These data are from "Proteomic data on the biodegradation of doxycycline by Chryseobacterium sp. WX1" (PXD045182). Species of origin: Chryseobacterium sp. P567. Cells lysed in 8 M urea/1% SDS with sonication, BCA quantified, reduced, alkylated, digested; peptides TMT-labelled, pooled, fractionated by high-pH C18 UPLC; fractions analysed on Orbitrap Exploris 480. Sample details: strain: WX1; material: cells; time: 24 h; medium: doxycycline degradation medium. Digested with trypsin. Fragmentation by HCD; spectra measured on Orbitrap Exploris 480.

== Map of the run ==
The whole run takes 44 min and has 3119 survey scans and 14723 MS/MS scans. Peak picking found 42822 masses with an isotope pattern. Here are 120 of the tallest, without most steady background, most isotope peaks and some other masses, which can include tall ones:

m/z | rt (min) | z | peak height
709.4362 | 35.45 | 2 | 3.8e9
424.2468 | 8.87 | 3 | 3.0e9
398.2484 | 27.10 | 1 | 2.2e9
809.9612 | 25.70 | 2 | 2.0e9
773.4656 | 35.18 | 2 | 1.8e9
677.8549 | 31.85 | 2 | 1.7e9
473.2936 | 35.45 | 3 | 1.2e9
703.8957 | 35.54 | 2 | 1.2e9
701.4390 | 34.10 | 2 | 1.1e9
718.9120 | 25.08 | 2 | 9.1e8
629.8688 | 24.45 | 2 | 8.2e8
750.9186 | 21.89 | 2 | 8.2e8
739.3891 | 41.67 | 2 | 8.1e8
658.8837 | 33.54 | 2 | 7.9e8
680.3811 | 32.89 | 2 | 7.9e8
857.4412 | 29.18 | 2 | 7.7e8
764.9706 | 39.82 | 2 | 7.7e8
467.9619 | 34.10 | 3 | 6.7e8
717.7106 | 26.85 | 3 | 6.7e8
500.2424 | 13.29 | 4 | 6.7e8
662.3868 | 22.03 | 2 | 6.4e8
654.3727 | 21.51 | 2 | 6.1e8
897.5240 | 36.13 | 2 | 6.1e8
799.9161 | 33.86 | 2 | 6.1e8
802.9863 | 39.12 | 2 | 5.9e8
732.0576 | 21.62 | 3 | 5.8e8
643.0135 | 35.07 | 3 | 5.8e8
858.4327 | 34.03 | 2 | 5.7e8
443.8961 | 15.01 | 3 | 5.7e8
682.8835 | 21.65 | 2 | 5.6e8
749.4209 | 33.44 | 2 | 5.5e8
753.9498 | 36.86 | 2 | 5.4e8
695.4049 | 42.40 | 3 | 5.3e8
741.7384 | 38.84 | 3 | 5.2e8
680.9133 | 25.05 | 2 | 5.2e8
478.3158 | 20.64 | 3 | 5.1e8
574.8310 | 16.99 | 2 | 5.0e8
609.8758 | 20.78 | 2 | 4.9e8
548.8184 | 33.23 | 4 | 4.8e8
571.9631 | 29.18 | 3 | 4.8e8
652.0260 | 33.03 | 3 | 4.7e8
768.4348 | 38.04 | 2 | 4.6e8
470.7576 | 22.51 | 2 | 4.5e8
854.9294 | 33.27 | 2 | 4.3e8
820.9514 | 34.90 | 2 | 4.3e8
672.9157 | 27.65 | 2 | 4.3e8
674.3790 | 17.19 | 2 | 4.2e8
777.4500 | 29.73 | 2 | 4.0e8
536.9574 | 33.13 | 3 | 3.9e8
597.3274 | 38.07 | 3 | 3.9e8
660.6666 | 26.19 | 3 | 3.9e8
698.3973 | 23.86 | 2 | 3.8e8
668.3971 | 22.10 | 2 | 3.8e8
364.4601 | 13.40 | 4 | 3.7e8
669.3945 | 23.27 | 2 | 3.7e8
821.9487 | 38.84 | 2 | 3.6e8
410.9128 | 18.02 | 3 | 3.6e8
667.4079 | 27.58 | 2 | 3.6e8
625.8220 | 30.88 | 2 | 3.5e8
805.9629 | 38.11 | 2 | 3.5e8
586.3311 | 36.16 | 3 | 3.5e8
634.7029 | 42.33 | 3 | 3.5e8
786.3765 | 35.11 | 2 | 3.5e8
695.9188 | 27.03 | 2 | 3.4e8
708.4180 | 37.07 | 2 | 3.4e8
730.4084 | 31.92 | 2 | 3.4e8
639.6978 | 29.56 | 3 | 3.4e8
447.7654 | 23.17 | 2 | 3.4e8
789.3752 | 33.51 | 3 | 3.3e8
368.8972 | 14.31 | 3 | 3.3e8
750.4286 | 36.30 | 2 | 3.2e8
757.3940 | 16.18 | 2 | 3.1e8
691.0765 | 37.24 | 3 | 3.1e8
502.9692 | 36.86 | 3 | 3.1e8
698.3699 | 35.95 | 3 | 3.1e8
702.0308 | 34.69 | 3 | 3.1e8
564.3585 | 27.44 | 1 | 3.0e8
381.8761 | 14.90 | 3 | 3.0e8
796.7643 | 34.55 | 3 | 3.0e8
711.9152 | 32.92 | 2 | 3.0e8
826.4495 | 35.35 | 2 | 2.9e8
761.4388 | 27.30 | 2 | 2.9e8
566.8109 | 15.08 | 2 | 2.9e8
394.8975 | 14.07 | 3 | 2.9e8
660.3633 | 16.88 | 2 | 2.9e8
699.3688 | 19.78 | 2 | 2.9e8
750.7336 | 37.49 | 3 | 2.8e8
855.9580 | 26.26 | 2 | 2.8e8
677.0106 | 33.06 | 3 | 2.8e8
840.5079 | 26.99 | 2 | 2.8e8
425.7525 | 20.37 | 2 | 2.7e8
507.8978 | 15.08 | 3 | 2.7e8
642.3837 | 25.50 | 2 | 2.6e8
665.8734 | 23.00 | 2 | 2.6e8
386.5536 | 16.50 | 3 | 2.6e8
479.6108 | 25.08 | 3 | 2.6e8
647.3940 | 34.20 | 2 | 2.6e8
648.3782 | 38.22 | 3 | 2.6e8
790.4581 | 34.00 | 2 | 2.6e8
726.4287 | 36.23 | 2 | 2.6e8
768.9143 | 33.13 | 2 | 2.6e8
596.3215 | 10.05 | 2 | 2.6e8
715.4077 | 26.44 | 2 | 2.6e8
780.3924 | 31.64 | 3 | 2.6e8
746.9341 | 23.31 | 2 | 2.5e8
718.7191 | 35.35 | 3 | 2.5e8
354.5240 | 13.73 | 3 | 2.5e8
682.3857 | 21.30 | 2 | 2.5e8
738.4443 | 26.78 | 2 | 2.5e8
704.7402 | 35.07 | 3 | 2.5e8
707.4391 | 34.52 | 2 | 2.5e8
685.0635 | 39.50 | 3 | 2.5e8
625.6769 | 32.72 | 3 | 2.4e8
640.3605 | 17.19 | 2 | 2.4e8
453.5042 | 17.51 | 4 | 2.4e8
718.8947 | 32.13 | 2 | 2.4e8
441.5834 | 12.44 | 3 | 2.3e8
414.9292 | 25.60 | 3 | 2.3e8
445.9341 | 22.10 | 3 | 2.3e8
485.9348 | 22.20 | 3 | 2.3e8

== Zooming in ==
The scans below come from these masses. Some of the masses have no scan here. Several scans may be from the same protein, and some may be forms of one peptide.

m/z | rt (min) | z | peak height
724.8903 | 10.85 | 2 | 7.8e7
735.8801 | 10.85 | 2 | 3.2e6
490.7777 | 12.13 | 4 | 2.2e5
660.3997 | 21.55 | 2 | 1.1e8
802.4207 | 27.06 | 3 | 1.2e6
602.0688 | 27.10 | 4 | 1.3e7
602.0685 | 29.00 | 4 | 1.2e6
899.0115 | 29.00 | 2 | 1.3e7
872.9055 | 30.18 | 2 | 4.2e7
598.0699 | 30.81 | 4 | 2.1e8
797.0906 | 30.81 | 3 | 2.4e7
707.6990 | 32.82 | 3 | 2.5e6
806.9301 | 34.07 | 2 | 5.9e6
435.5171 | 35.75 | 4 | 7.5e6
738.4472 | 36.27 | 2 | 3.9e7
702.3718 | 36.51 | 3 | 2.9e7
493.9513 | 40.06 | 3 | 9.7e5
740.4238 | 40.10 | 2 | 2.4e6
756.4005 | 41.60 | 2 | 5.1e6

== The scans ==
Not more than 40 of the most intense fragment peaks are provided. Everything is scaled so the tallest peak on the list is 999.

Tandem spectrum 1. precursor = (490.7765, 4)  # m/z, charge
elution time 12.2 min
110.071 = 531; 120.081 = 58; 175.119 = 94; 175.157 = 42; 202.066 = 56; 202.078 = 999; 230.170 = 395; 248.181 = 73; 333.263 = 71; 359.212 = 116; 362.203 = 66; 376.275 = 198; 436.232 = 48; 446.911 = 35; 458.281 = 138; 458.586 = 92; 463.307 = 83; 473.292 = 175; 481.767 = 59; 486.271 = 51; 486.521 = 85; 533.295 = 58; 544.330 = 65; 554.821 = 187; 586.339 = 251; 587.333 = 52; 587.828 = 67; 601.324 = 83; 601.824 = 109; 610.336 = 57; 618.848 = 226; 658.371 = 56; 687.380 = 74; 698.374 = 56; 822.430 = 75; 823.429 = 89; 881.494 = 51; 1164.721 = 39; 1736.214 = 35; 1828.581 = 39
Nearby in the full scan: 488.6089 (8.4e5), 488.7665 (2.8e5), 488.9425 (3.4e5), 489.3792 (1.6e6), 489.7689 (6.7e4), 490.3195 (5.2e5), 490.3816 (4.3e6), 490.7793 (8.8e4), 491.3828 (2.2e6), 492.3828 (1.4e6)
Candidate: (tmt)-EVQHQARPYGTSK(tmt) via the M+1 peak [0.99]
Labelled peaks:
376.275  y1+
463.307  y2+
881.494  y6+
554.821  y8++
618.848  y9++
687.380  y10++
458.586  y10+++
359.212  b1+
458.281  b2+
586.339  b3+
362.203  b4++
446.911  b9+++
698.374  b10++
610.336  y9-NH3++
486.271  prec-NH3++++
110.071  Imm-H
230.170  intact tag
486.521  prec-NH3++++ isotope

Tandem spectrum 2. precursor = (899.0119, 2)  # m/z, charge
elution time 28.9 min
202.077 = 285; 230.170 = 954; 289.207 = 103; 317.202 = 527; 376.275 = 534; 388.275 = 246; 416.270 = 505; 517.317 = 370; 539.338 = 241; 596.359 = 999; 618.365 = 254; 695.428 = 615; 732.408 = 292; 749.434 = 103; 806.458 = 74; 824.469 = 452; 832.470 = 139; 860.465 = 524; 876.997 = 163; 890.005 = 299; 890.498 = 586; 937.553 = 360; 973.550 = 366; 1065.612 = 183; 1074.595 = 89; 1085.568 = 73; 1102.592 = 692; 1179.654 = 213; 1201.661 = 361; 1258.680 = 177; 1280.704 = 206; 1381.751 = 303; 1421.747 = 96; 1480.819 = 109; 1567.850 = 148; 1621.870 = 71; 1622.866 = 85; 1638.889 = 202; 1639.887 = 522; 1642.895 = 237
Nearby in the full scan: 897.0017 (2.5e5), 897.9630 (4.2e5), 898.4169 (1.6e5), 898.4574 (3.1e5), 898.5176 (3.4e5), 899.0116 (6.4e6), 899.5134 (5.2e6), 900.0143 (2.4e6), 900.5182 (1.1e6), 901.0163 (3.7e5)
Candidate: (tmt)-SVTTNQLEVGYK(tmt) [0.99]
Labelled peaks:
376.275  y1+
539.338  y2+
596.359  y3+
695.428  y4+
824.469  y5+
937.553  y6+
1065.612  y7+
1179.654  y8+
1280.704  y9+
1381.751  y10+
1480.819  y11+
317.202  b1+
416.270  b2+
517.317  b3+
618.365  b4+
732.408  b5+
860.465  b6+
973.550  b7+
1102.592  b8+
1201.661  b9+
1258.680  b10+
1421.747  b11+
806.458  y5-H2O+
1085.568  b8-NH3+
289.207  a1+
388.275  a2+
832.470  a6+
1074.595  a8+
890.005  prec-H2O++
890.498  prec-NH3++
230.170  intact tag

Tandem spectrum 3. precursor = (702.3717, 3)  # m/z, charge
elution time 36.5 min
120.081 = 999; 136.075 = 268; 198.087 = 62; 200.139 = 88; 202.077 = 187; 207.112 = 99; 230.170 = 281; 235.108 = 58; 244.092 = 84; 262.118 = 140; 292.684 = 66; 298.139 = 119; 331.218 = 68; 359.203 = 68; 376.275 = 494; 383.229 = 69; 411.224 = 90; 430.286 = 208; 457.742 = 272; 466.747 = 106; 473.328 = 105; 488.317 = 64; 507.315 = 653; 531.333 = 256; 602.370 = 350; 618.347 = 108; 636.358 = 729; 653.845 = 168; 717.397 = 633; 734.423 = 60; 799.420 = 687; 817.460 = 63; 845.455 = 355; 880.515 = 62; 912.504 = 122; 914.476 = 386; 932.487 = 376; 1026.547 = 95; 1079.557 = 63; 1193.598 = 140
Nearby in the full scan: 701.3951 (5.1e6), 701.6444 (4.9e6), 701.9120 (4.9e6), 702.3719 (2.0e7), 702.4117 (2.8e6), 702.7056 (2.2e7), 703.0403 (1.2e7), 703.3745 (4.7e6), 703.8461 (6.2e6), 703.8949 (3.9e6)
Candidate: (tmt)-TVTADQSFNLYEMK(tmt) [0.99]
Labelled peaks:
376.275  y1+
507.315  y2+
636.358  y3+
799.420  y4+
912.504  y5+
1026.547  y6+
331.218  b1+
430.286  b2+
531.333  b3+
602.370  b4+
717.397  b5+
845.455  b6+
932.487  b7+
1079.557  b8+
1193.598  b9+
618.347  y3-H2O+
914.476  b7-H2O+
817.460  a6+
207.112  int. SF-CO
235.108  int. SF
244.092  int. DQ
262.118  int. FN
120.081  Imm-F
136.075  Imm-Y
230.170  intact tag

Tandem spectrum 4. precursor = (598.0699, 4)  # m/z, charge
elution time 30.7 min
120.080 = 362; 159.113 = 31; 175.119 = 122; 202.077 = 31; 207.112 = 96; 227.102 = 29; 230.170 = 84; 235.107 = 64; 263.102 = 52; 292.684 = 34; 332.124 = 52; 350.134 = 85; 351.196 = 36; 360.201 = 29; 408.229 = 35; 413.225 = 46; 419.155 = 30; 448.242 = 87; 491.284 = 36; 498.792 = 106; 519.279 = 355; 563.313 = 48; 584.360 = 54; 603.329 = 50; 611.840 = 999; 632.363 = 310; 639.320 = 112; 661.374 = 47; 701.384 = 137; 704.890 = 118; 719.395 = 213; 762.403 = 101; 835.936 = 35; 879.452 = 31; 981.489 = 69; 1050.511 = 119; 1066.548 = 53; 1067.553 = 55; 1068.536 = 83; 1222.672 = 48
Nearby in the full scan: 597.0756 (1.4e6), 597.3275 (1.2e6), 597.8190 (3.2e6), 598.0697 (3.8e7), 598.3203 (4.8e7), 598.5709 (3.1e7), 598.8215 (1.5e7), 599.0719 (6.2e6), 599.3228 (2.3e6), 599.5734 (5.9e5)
Candidate: (tmt)-SMAISFDSVPEK(tmt)PETHR [0.99]
Labelled peaks:
175.119  y1+
413.225  y3+
639.320  y5+
498.792  y6++
563.313  y7++
1222.672  y8+
611.840  y8++
408.229  y8+++
661.374  y9++
704.890  y10++
762.403  y11++
835.936  y12++
879.452  y13++
448.242  b2+
519.279  b3+
632.363  b4+
719.395  b5+
981.489  b7+
603.329  y8-NH3++
701.384  b5-H2O+
1050.511  b8-H2O+
491.284  a3+
207.112  int. SF-CO
227.102  int. PE
235.107  int. SF
263.102  int. FD
332.124  int. SFD-H2O
350.134  int. SFD
584.360  int. PEK(tmt)
120.080  Imm-F
230.170  intact tag

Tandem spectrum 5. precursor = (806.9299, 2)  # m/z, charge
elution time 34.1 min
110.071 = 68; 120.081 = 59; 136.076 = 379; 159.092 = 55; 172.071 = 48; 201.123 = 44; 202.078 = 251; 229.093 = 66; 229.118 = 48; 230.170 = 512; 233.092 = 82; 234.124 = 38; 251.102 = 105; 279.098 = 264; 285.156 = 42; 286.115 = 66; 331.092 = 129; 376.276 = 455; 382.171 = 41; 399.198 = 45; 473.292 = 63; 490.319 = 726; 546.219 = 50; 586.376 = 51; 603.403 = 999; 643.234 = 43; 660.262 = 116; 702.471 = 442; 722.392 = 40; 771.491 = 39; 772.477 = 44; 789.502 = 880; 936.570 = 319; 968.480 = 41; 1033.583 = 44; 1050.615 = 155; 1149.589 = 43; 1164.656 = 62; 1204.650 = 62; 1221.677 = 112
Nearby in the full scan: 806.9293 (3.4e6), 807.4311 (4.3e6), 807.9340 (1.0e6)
Candidate: YDLGNNFSVLNK(tmt) [0.99]
Labelled peaks:
376.276  y1+
490.319  y2+
603.403  y3+
702.471  y4+
789.502  y5+
936.570  y6+
1050.615  y7+
1164.656  y8+
1221.677  y9+
279.098  b2+
473.292  y2-NH3+
586.376  y3-NH3+
771.491  y5-H2O+
772.477  y5-NH3+
1033.583  y7-NH3+
1204.650  y9-NH3+
546.219  b5-NH3+
660.262  b6-NH3+
251.102  a2+
172.071  int. GN
201.123  int. DL-CO
229.093  int. NN
229.118  int. DL
285.156  int. LGN
286.115  int. GNN
399.198  int. LGNN
120.081  Imm-F
136.076  Imm-Y
230.170  intact tag

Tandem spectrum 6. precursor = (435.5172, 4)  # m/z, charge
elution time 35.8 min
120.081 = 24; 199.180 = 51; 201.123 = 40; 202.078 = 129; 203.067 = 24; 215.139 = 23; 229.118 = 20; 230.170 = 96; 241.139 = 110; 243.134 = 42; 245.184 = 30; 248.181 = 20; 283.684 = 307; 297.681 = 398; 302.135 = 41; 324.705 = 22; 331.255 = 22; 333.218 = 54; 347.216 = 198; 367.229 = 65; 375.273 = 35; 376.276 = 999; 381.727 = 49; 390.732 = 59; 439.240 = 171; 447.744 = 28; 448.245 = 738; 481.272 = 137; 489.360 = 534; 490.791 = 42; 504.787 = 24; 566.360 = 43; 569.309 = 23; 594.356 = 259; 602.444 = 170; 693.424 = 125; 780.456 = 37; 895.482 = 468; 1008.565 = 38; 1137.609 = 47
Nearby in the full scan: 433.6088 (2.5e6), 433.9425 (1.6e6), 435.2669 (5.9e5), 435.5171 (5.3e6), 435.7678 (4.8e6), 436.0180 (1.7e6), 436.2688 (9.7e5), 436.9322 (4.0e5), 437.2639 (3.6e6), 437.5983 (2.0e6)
Candidate: (tmt)-HNIVSDIELIK(tmt) [0.99]
Labelled peaks:
376.276  y1+
489.360  y2+
245.184  y2++
602.444  y3+
367.229  b1+
481.272  b2+
241.139  b2++
594.356  b3+
297.681  b3++
693.424  b4+
347.216  b4++
780.456  b5+
390.732  b5++
895.482  b6+
448.245  b6++
1008.565  b7+
504.787  b7++
1137.609  b8+
569.309  b8++
381.727  b5-H2O++
439.240  b6-H2O++
566.360  a3+
201.123  int. DI-CO
203.067  int. SD
215.139  int. IE-CO
229.118  int. DI
243.134  int. IE
302.135  int. VSD
230.170  intact tag

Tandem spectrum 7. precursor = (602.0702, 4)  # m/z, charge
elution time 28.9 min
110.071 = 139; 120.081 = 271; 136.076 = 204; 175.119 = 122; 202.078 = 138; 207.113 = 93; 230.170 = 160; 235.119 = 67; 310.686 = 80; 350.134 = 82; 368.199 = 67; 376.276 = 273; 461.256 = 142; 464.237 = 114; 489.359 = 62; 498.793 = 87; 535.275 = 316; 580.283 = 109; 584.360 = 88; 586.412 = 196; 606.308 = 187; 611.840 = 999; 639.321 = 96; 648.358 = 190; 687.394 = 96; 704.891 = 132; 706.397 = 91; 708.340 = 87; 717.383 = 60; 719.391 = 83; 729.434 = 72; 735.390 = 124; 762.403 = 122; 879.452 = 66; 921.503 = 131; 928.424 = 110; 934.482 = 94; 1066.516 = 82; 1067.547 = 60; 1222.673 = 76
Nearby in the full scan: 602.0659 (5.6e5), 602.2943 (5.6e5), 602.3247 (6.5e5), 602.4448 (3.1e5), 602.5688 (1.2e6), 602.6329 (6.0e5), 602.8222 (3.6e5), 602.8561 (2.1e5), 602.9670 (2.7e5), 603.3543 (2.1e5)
Against scan 4, this peptide measures about 16.00 Da heavier. The peaks in common include that scan's y1+, y5+, y6++, y8+, y8++, y10++, y11++ and y13++. Shifted by that mass: that scan's b2+ to 464.237, b3+ to 535.275, b4+ to 648.358, b5+ to 735.390.
Candidate: (tmt)-SM(ox)AISFDSVPEK(tmt)PETHR [0.99]
Labelled peaks:
175.119  y1+
639.321  y5+
498.793  y6++
1222.673  y8+
611.840  y8++
704.891  y10++
762.403  y11++
879.452  y13++
464.237  b2+
535.275  b3+
648.358  b4+
735.390  b5+
584.360  b4-CH4SO+
717.383  b5-H2O+
1066.516  b8-H2O+
350.134  int. SFD
110.071  Imm-H
120.081  Imm-F
230.170  intact tag

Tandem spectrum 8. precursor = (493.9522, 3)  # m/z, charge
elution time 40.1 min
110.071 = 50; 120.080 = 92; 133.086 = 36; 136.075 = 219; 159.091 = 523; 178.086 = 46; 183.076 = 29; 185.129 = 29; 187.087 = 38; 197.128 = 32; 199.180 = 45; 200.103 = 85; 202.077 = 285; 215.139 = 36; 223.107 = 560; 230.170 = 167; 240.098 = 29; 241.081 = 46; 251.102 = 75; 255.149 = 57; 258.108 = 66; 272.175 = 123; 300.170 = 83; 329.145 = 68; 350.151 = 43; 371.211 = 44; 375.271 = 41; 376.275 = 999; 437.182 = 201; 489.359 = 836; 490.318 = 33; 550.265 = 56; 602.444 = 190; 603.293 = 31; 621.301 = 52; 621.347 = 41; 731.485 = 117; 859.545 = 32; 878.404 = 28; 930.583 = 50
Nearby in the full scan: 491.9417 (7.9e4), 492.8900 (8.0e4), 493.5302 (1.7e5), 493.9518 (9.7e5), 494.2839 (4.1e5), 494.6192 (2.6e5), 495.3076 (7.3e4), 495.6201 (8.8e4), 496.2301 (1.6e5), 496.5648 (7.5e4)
Candidate: SYWLAQELIK(tmt) [0.99]
Labelled peaks:
376.275  y1+
489.359  y2+
602.444  y3+
731.485  y4+
859.545  y5+
930.583  y6+
251.102  b2+
437.182  b3+
550.265  b4+
621.301  b5+
878.404  b7+
603.293  b5-H2O+
223.107  a2+
185.129  int. LA
200.103  int. AQ
240.098  int. QE-H2O
258.108  int. QE
272.175  int. WL-CO
300.170  int. WL
329.145  int. AQE
350.151  int. YW
136.075  Imm-Y
159.091  Imm-W
230.170  intact tag

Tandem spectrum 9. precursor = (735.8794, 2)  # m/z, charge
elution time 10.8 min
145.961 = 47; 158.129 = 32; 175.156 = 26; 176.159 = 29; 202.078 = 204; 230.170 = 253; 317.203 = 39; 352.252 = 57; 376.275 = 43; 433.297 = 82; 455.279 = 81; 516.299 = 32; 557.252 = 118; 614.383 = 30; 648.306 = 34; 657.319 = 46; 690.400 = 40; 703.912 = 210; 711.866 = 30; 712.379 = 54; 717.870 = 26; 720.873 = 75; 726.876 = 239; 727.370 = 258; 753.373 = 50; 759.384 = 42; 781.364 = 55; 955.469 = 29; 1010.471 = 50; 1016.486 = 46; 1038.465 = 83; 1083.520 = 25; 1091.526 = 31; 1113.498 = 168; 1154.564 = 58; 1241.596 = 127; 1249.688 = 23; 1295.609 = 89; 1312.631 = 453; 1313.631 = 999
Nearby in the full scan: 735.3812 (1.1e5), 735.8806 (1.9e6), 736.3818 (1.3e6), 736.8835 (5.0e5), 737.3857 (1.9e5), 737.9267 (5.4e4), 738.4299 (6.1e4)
Candidate: (tmt)-SAQNEQEGK(tmt) + a sodium ion in place of a proton (+21.982 Da) (site open) [0.75]
Labelled peaks:
376.275  y1+
433.297  y2+
712.379  y4+
955.469  y6+
1083.520  y7+
1154.564  y8+
317.203  b1+
516.299  b3+
759.384  b5+
1038.465  b7+
1010.471  a7+
726.876  prec-H2O++
727.370  prec-NH3++
230.170  intact tag

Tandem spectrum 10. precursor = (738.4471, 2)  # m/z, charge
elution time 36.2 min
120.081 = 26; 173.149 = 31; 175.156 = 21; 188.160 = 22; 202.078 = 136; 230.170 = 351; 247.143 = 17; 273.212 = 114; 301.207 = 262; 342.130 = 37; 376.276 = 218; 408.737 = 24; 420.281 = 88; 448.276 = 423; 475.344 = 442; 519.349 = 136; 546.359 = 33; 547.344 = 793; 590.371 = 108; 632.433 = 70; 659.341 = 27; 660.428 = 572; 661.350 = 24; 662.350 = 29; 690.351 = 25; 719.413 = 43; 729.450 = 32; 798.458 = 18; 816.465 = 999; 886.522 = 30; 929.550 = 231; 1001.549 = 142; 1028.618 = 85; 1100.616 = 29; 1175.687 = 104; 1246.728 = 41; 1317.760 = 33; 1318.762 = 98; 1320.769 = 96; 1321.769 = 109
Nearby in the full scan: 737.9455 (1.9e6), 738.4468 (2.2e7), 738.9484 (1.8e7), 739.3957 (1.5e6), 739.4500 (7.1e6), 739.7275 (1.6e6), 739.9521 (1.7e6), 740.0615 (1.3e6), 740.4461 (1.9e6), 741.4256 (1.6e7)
Candidate: (tmt)-AFVIPEDVK(tmt) [0.99]
Labelled peaks:
376.276  y1+
475.344  y2+
590.371  y3+
719.413  y4+
816.465  y5+
408.737  y5++
929.550  y6+
1028.618  y7+
1175.687  y8+
301.207  b1+
448.276  b2+
547.344  b3+
660.428  b4+
886.522  b6+
1001.549  b7+
1100.616  b8+
798.458  y5-H2O+
273.212  a1+
420.281  a2+
519.349  a3+
632.433  a4+
247.143  int. FV
342.130  int. PED
120.081  Imm-F
230.170  intact tag

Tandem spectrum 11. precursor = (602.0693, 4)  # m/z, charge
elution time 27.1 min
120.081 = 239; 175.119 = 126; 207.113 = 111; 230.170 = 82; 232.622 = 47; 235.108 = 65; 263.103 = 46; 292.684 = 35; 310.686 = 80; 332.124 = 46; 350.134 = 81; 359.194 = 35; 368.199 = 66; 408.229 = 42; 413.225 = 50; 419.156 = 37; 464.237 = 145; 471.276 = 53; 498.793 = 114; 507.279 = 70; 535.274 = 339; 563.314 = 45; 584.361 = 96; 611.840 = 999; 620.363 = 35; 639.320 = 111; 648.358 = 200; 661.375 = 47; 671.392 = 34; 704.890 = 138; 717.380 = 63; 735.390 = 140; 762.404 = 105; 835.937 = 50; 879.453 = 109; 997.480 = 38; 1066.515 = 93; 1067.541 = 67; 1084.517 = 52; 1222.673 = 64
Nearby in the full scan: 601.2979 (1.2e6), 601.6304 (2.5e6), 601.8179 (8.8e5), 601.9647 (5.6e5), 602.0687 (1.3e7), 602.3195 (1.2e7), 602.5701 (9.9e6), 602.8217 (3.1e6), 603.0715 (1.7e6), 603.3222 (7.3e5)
The same precursor as scan 7, but 2 min earlier. Shared peaks include scan 7's y1+, y5+, y6++, y8+, y8++, y10++, y11++ and y13++.
Candidate: (tmt)-SM(ox)AISFDSVPEK(tmt)PETHR [0.99]
Labelled peaks:
175.119  y1+
413.225  y3+
639.320  y5+
498.793  y6++
563.314  y7++
1222.673  y8+
611.840  y8++
408.229  y8+++
661.375  y9++
704.890  y10++
762.404  y11++
835.937  y12++
879.453  y13++
464.237  b2+
535.274  b3+
648.358  b4+
735.390  b5+
997.480  b7+
1084.517  b8+
471.276  b3-CH4SO+
584.361  b4-CH4SO+
671.392  b5-CH4SO+
717.380  b5-H2O+
1066.515  b8-H2O+
507.279  a3+
620.363  a4+
207.113  int. SF-CO
235.108  int. SF
263.103  int. FD
332.124  int. SFD-H2O
350.134  int. SFD
120.081  Imm-F
230.170  intact tag

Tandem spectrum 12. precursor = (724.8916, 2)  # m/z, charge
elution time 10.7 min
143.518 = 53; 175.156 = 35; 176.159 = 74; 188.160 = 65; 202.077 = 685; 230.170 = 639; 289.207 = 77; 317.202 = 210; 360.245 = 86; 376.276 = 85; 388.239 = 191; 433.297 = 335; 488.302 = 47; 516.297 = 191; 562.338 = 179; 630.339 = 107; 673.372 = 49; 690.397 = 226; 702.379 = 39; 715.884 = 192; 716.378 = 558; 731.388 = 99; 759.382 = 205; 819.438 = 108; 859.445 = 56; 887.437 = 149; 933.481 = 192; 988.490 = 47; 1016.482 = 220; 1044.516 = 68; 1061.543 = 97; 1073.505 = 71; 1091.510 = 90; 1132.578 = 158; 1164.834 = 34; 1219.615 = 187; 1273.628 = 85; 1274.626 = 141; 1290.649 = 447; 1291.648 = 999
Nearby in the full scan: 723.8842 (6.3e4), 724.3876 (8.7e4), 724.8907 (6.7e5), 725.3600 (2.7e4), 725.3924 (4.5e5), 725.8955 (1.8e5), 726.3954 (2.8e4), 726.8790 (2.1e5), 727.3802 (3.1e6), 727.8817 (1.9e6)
Candidate: (tmt)-SAQNEQEGK(tmt) [0.99]
Labelled peaks:
376.276  y1+
433.297  y2+
562.338  y3+
690.397  y4+
819.438  y5+
933.481  y6+
1061.543  y7+
1132.578  y8+
317.202  b1+
388.239  b2+
516.297  b3+
630.339  b4+
759.382  b5+
887.437  b6+
1016.482  b7+
1073.505  b8+
673.372  y4-NH3+
1044.516  y7-NH3+
289.207  a1+
360.245  a2+
488.302  a3+
731.388  a5+
859.445  a6+
988.490  a7+
715.884  prec-H2O++
716.378  prec-NH3++
230.170  intact tag

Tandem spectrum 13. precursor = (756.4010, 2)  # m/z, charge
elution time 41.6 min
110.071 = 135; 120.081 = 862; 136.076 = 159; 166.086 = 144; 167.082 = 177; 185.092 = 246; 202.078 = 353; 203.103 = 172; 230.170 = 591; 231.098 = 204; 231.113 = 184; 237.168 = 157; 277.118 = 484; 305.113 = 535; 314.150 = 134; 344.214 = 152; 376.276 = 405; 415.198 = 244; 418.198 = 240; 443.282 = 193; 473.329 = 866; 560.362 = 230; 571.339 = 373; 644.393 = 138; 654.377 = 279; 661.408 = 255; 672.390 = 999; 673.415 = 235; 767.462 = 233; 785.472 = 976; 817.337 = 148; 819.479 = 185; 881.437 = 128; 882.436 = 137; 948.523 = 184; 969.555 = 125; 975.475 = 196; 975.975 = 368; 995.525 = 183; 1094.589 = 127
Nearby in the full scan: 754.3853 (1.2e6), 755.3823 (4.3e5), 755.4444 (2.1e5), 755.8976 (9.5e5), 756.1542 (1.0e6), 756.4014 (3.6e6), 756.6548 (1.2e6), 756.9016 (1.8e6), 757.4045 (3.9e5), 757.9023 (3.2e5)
Candidate: (tmt)-NVQTLPSFTEF [0.99]
Labelled peaks:
166.086  y1+
344.214  b1+
443.282  b2+
571.339  b3+
672.390  b4+
785.472  b5+
969.555  b7+
277.118  y2-H2O+
654.377  b4-H2O+
767.462  b5-H2O+
644.393  a4+
120.081  Imm-F
230.170  intact tag

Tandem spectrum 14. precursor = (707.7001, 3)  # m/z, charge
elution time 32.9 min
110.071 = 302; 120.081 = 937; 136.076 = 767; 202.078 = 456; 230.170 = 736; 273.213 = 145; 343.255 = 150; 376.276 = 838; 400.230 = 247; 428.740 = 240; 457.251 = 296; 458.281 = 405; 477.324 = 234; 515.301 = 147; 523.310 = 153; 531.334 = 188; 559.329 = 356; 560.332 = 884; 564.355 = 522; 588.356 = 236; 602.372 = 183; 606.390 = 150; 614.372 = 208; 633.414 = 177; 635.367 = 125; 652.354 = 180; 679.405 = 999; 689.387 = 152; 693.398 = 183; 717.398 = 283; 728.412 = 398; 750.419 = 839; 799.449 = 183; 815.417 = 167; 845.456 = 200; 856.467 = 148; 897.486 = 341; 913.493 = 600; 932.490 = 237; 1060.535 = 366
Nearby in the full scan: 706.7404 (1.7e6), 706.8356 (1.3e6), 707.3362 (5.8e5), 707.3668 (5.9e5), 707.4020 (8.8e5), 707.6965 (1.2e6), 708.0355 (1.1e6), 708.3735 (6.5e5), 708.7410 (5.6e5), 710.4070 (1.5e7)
Against scan 3, the neutral mass is about 15.99 Da heavier. Shared peaks include that scan's b3+, b4+, b5+, b6+, b7+ and y1+. Shifted by that mass: scan 3's y2+ to 523.310, y3+ to 652.354, y4+ to 815.417.
Candidate: (tmt)-TVTADQSFNLYEM(ox)K(tmt) [0.99]
Labelled peaks:
376.276  y1+
523.310  y2+
652.354  y3+
815.417  y4+
531.334  b3+
602.372  b4+
717.398  b5+
845.456  b6+
932.490  b7+
588.356  y3-CH4SO+
120.081  Imm-F
136.076  Imm-Y
230.170  intact tag

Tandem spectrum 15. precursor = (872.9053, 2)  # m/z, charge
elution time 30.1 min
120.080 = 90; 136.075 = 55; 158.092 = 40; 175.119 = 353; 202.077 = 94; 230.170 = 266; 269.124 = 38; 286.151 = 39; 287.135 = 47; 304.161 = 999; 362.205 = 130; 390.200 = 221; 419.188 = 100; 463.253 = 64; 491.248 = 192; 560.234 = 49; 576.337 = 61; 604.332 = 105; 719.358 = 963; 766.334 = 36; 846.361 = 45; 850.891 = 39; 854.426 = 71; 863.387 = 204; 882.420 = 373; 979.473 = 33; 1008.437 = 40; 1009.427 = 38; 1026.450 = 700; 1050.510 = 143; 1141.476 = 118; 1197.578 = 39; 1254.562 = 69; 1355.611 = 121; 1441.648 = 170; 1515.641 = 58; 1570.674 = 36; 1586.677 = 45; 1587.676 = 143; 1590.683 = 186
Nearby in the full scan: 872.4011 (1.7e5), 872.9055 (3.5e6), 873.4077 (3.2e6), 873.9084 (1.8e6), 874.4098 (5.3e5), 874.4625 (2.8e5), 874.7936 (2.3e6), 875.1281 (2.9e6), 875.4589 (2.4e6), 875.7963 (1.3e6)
Candidate: (tmt)-C(cam)TIDYPAFEDER [0.99]
Labelled peaks:
175.119  y1+
304.161  y2+
419.188  y3+
766.334  y6+
863.387  y7+
1026.450  y8+
1141.476  y9+
1254.562  y10+
1355.611  y11+
390.200  b1+
491.248  b2+
604.332  b3+
719.358  b4+
882.420  b5+
979.473  b6+
1050.510  b7+
1197.578  b8+
1441.648  b10+
158.092  y1-NH3+
286.151  y2-H2O+
287.135  y2-NH3+
846.361  y7-NH3+
1008.437  y8-H2O+
1009.427  y8-NH3+
362.205  a1+
463.253  a2+
576.337  a3+
854.426  a5+
560.234  int. PAFED
120.080  Imm-F
136.075  Imm-Y
230.170  intact tag

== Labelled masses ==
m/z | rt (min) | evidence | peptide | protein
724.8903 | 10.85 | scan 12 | (tmt)-SAQNEQEGK(tmt) | Tetratricopeptide repeat protein (A0A411DRL9)
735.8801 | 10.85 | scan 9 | (tmt)-SAQNEQEGK(tmt) and a sodium ion in place of a proton (+21.982 Da), position not fixed by the fragments (uncertain) | Tetratricopeptide repeat protein (A0A411DRL9), if the peptide is right
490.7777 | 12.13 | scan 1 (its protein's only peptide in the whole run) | (tmt)-EVQHQARPYGTSK(tmt) via the M+1 peak | Glycosyl transferase family 2 (A0A0N1KSG3) (rests on one peptide)
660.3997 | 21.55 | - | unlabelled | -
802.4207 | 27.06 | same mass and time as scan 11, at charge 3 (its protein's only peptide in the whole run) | (tmt)-SM(ox)AISFDSVPEK(tmt)PETHR | Anion permease (A0AAD0YW82) (rests on one peptide)
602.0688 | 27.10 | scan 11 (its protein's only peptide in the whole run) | (tmt)-SM(ox)AISFDSVPEK(tmt)PETHR | Anion permease (A0AAD0YW82) (rests on one peptide)
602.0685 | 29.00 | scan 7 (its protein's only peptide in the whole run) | (tmt)-SM(ox)AISFDSVPEK(tmt)PETHR | Anion permease (A0AAD0YW82) (rests on one peptide)
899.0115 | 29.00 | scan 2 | (tmt)-SVTTNQLEVGYK(tmt) | TonB-dependent receptor (A0A411DK81)
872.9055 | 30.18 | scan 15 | (tmt)-C(cam)TIDYPAFEDER | MoxR family ATPase (A0A411DJ11)
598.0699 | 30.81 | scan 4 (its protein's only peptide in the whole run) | (tmt)-SMAISFDSVPEK(tmt)PETHR | Anion permease (A0AAD0YW82) (rests on one peptide)
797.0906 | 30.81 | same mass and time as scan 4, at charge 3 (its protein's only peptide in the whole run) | (tmt)-SMAISFDSVPEK(tmt)PETHR | Anion permease (A0AAD0YW82) (rests on one peptide)
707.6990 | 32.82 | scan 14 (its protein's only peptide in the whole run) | (tmt)-TVTADQSFNLYEM(ox)K(tmt) | Uncharacterized protein (A0A411DPA4) (rests on one peptide)
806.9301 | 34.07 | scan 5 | YDLGNNFSVLNK(tmt) | a variant or close relative of TonB-dependent receptor (A0A411DK81)
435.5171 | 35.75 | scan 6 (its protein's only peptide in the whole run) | (tmt)-HNIVSDIELIK(tmt) | NAD(P)-dependent alcohol dehydrogenase (A0A1N7LI09) (rests on one peptide)
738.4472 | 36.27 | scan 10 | (tmt)-AFVIPEDVK(tmt) | MoxR family ATPase (A0A411DJ11)
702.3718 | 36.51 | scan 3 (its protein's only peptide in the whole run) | (tmt)-TVTADQSFNLYEMK(tmt) | Uncharacterized protein (A0A411DPA4) (rests on one peptide)
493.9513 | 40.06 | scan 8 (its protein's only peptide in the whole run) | SYWLAQELIK(tmt) | Glycosyltransferase WbuB (A0A411DQU2) (rests on one peptide)
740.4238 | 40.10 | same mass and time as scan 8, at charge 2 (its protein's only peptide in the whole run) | SYWLAQELIK(tmt) | Glycosyltransferase WbuB (A0A411DQU2) (rests on one peptide)
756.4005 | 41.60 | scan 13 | (tmt)-NVQTLPSFTEF | TonB-dependent receptor (A0A411DK81)

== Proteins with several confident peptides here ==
- Scans 2, 5 and 13: 3 peptides of TonB-dependent receptor (EU348_06015, A0A411DK81, Chryseobacterium indologenes) or of its close relatives.
- Scans 10 and 15: 2 peptides of MoxR family ATPase (EU348_03875, A0A411DJ11, Chryseobacterium indologenes). These scans cover residues 186-197 and 288-296 of its 334 residues.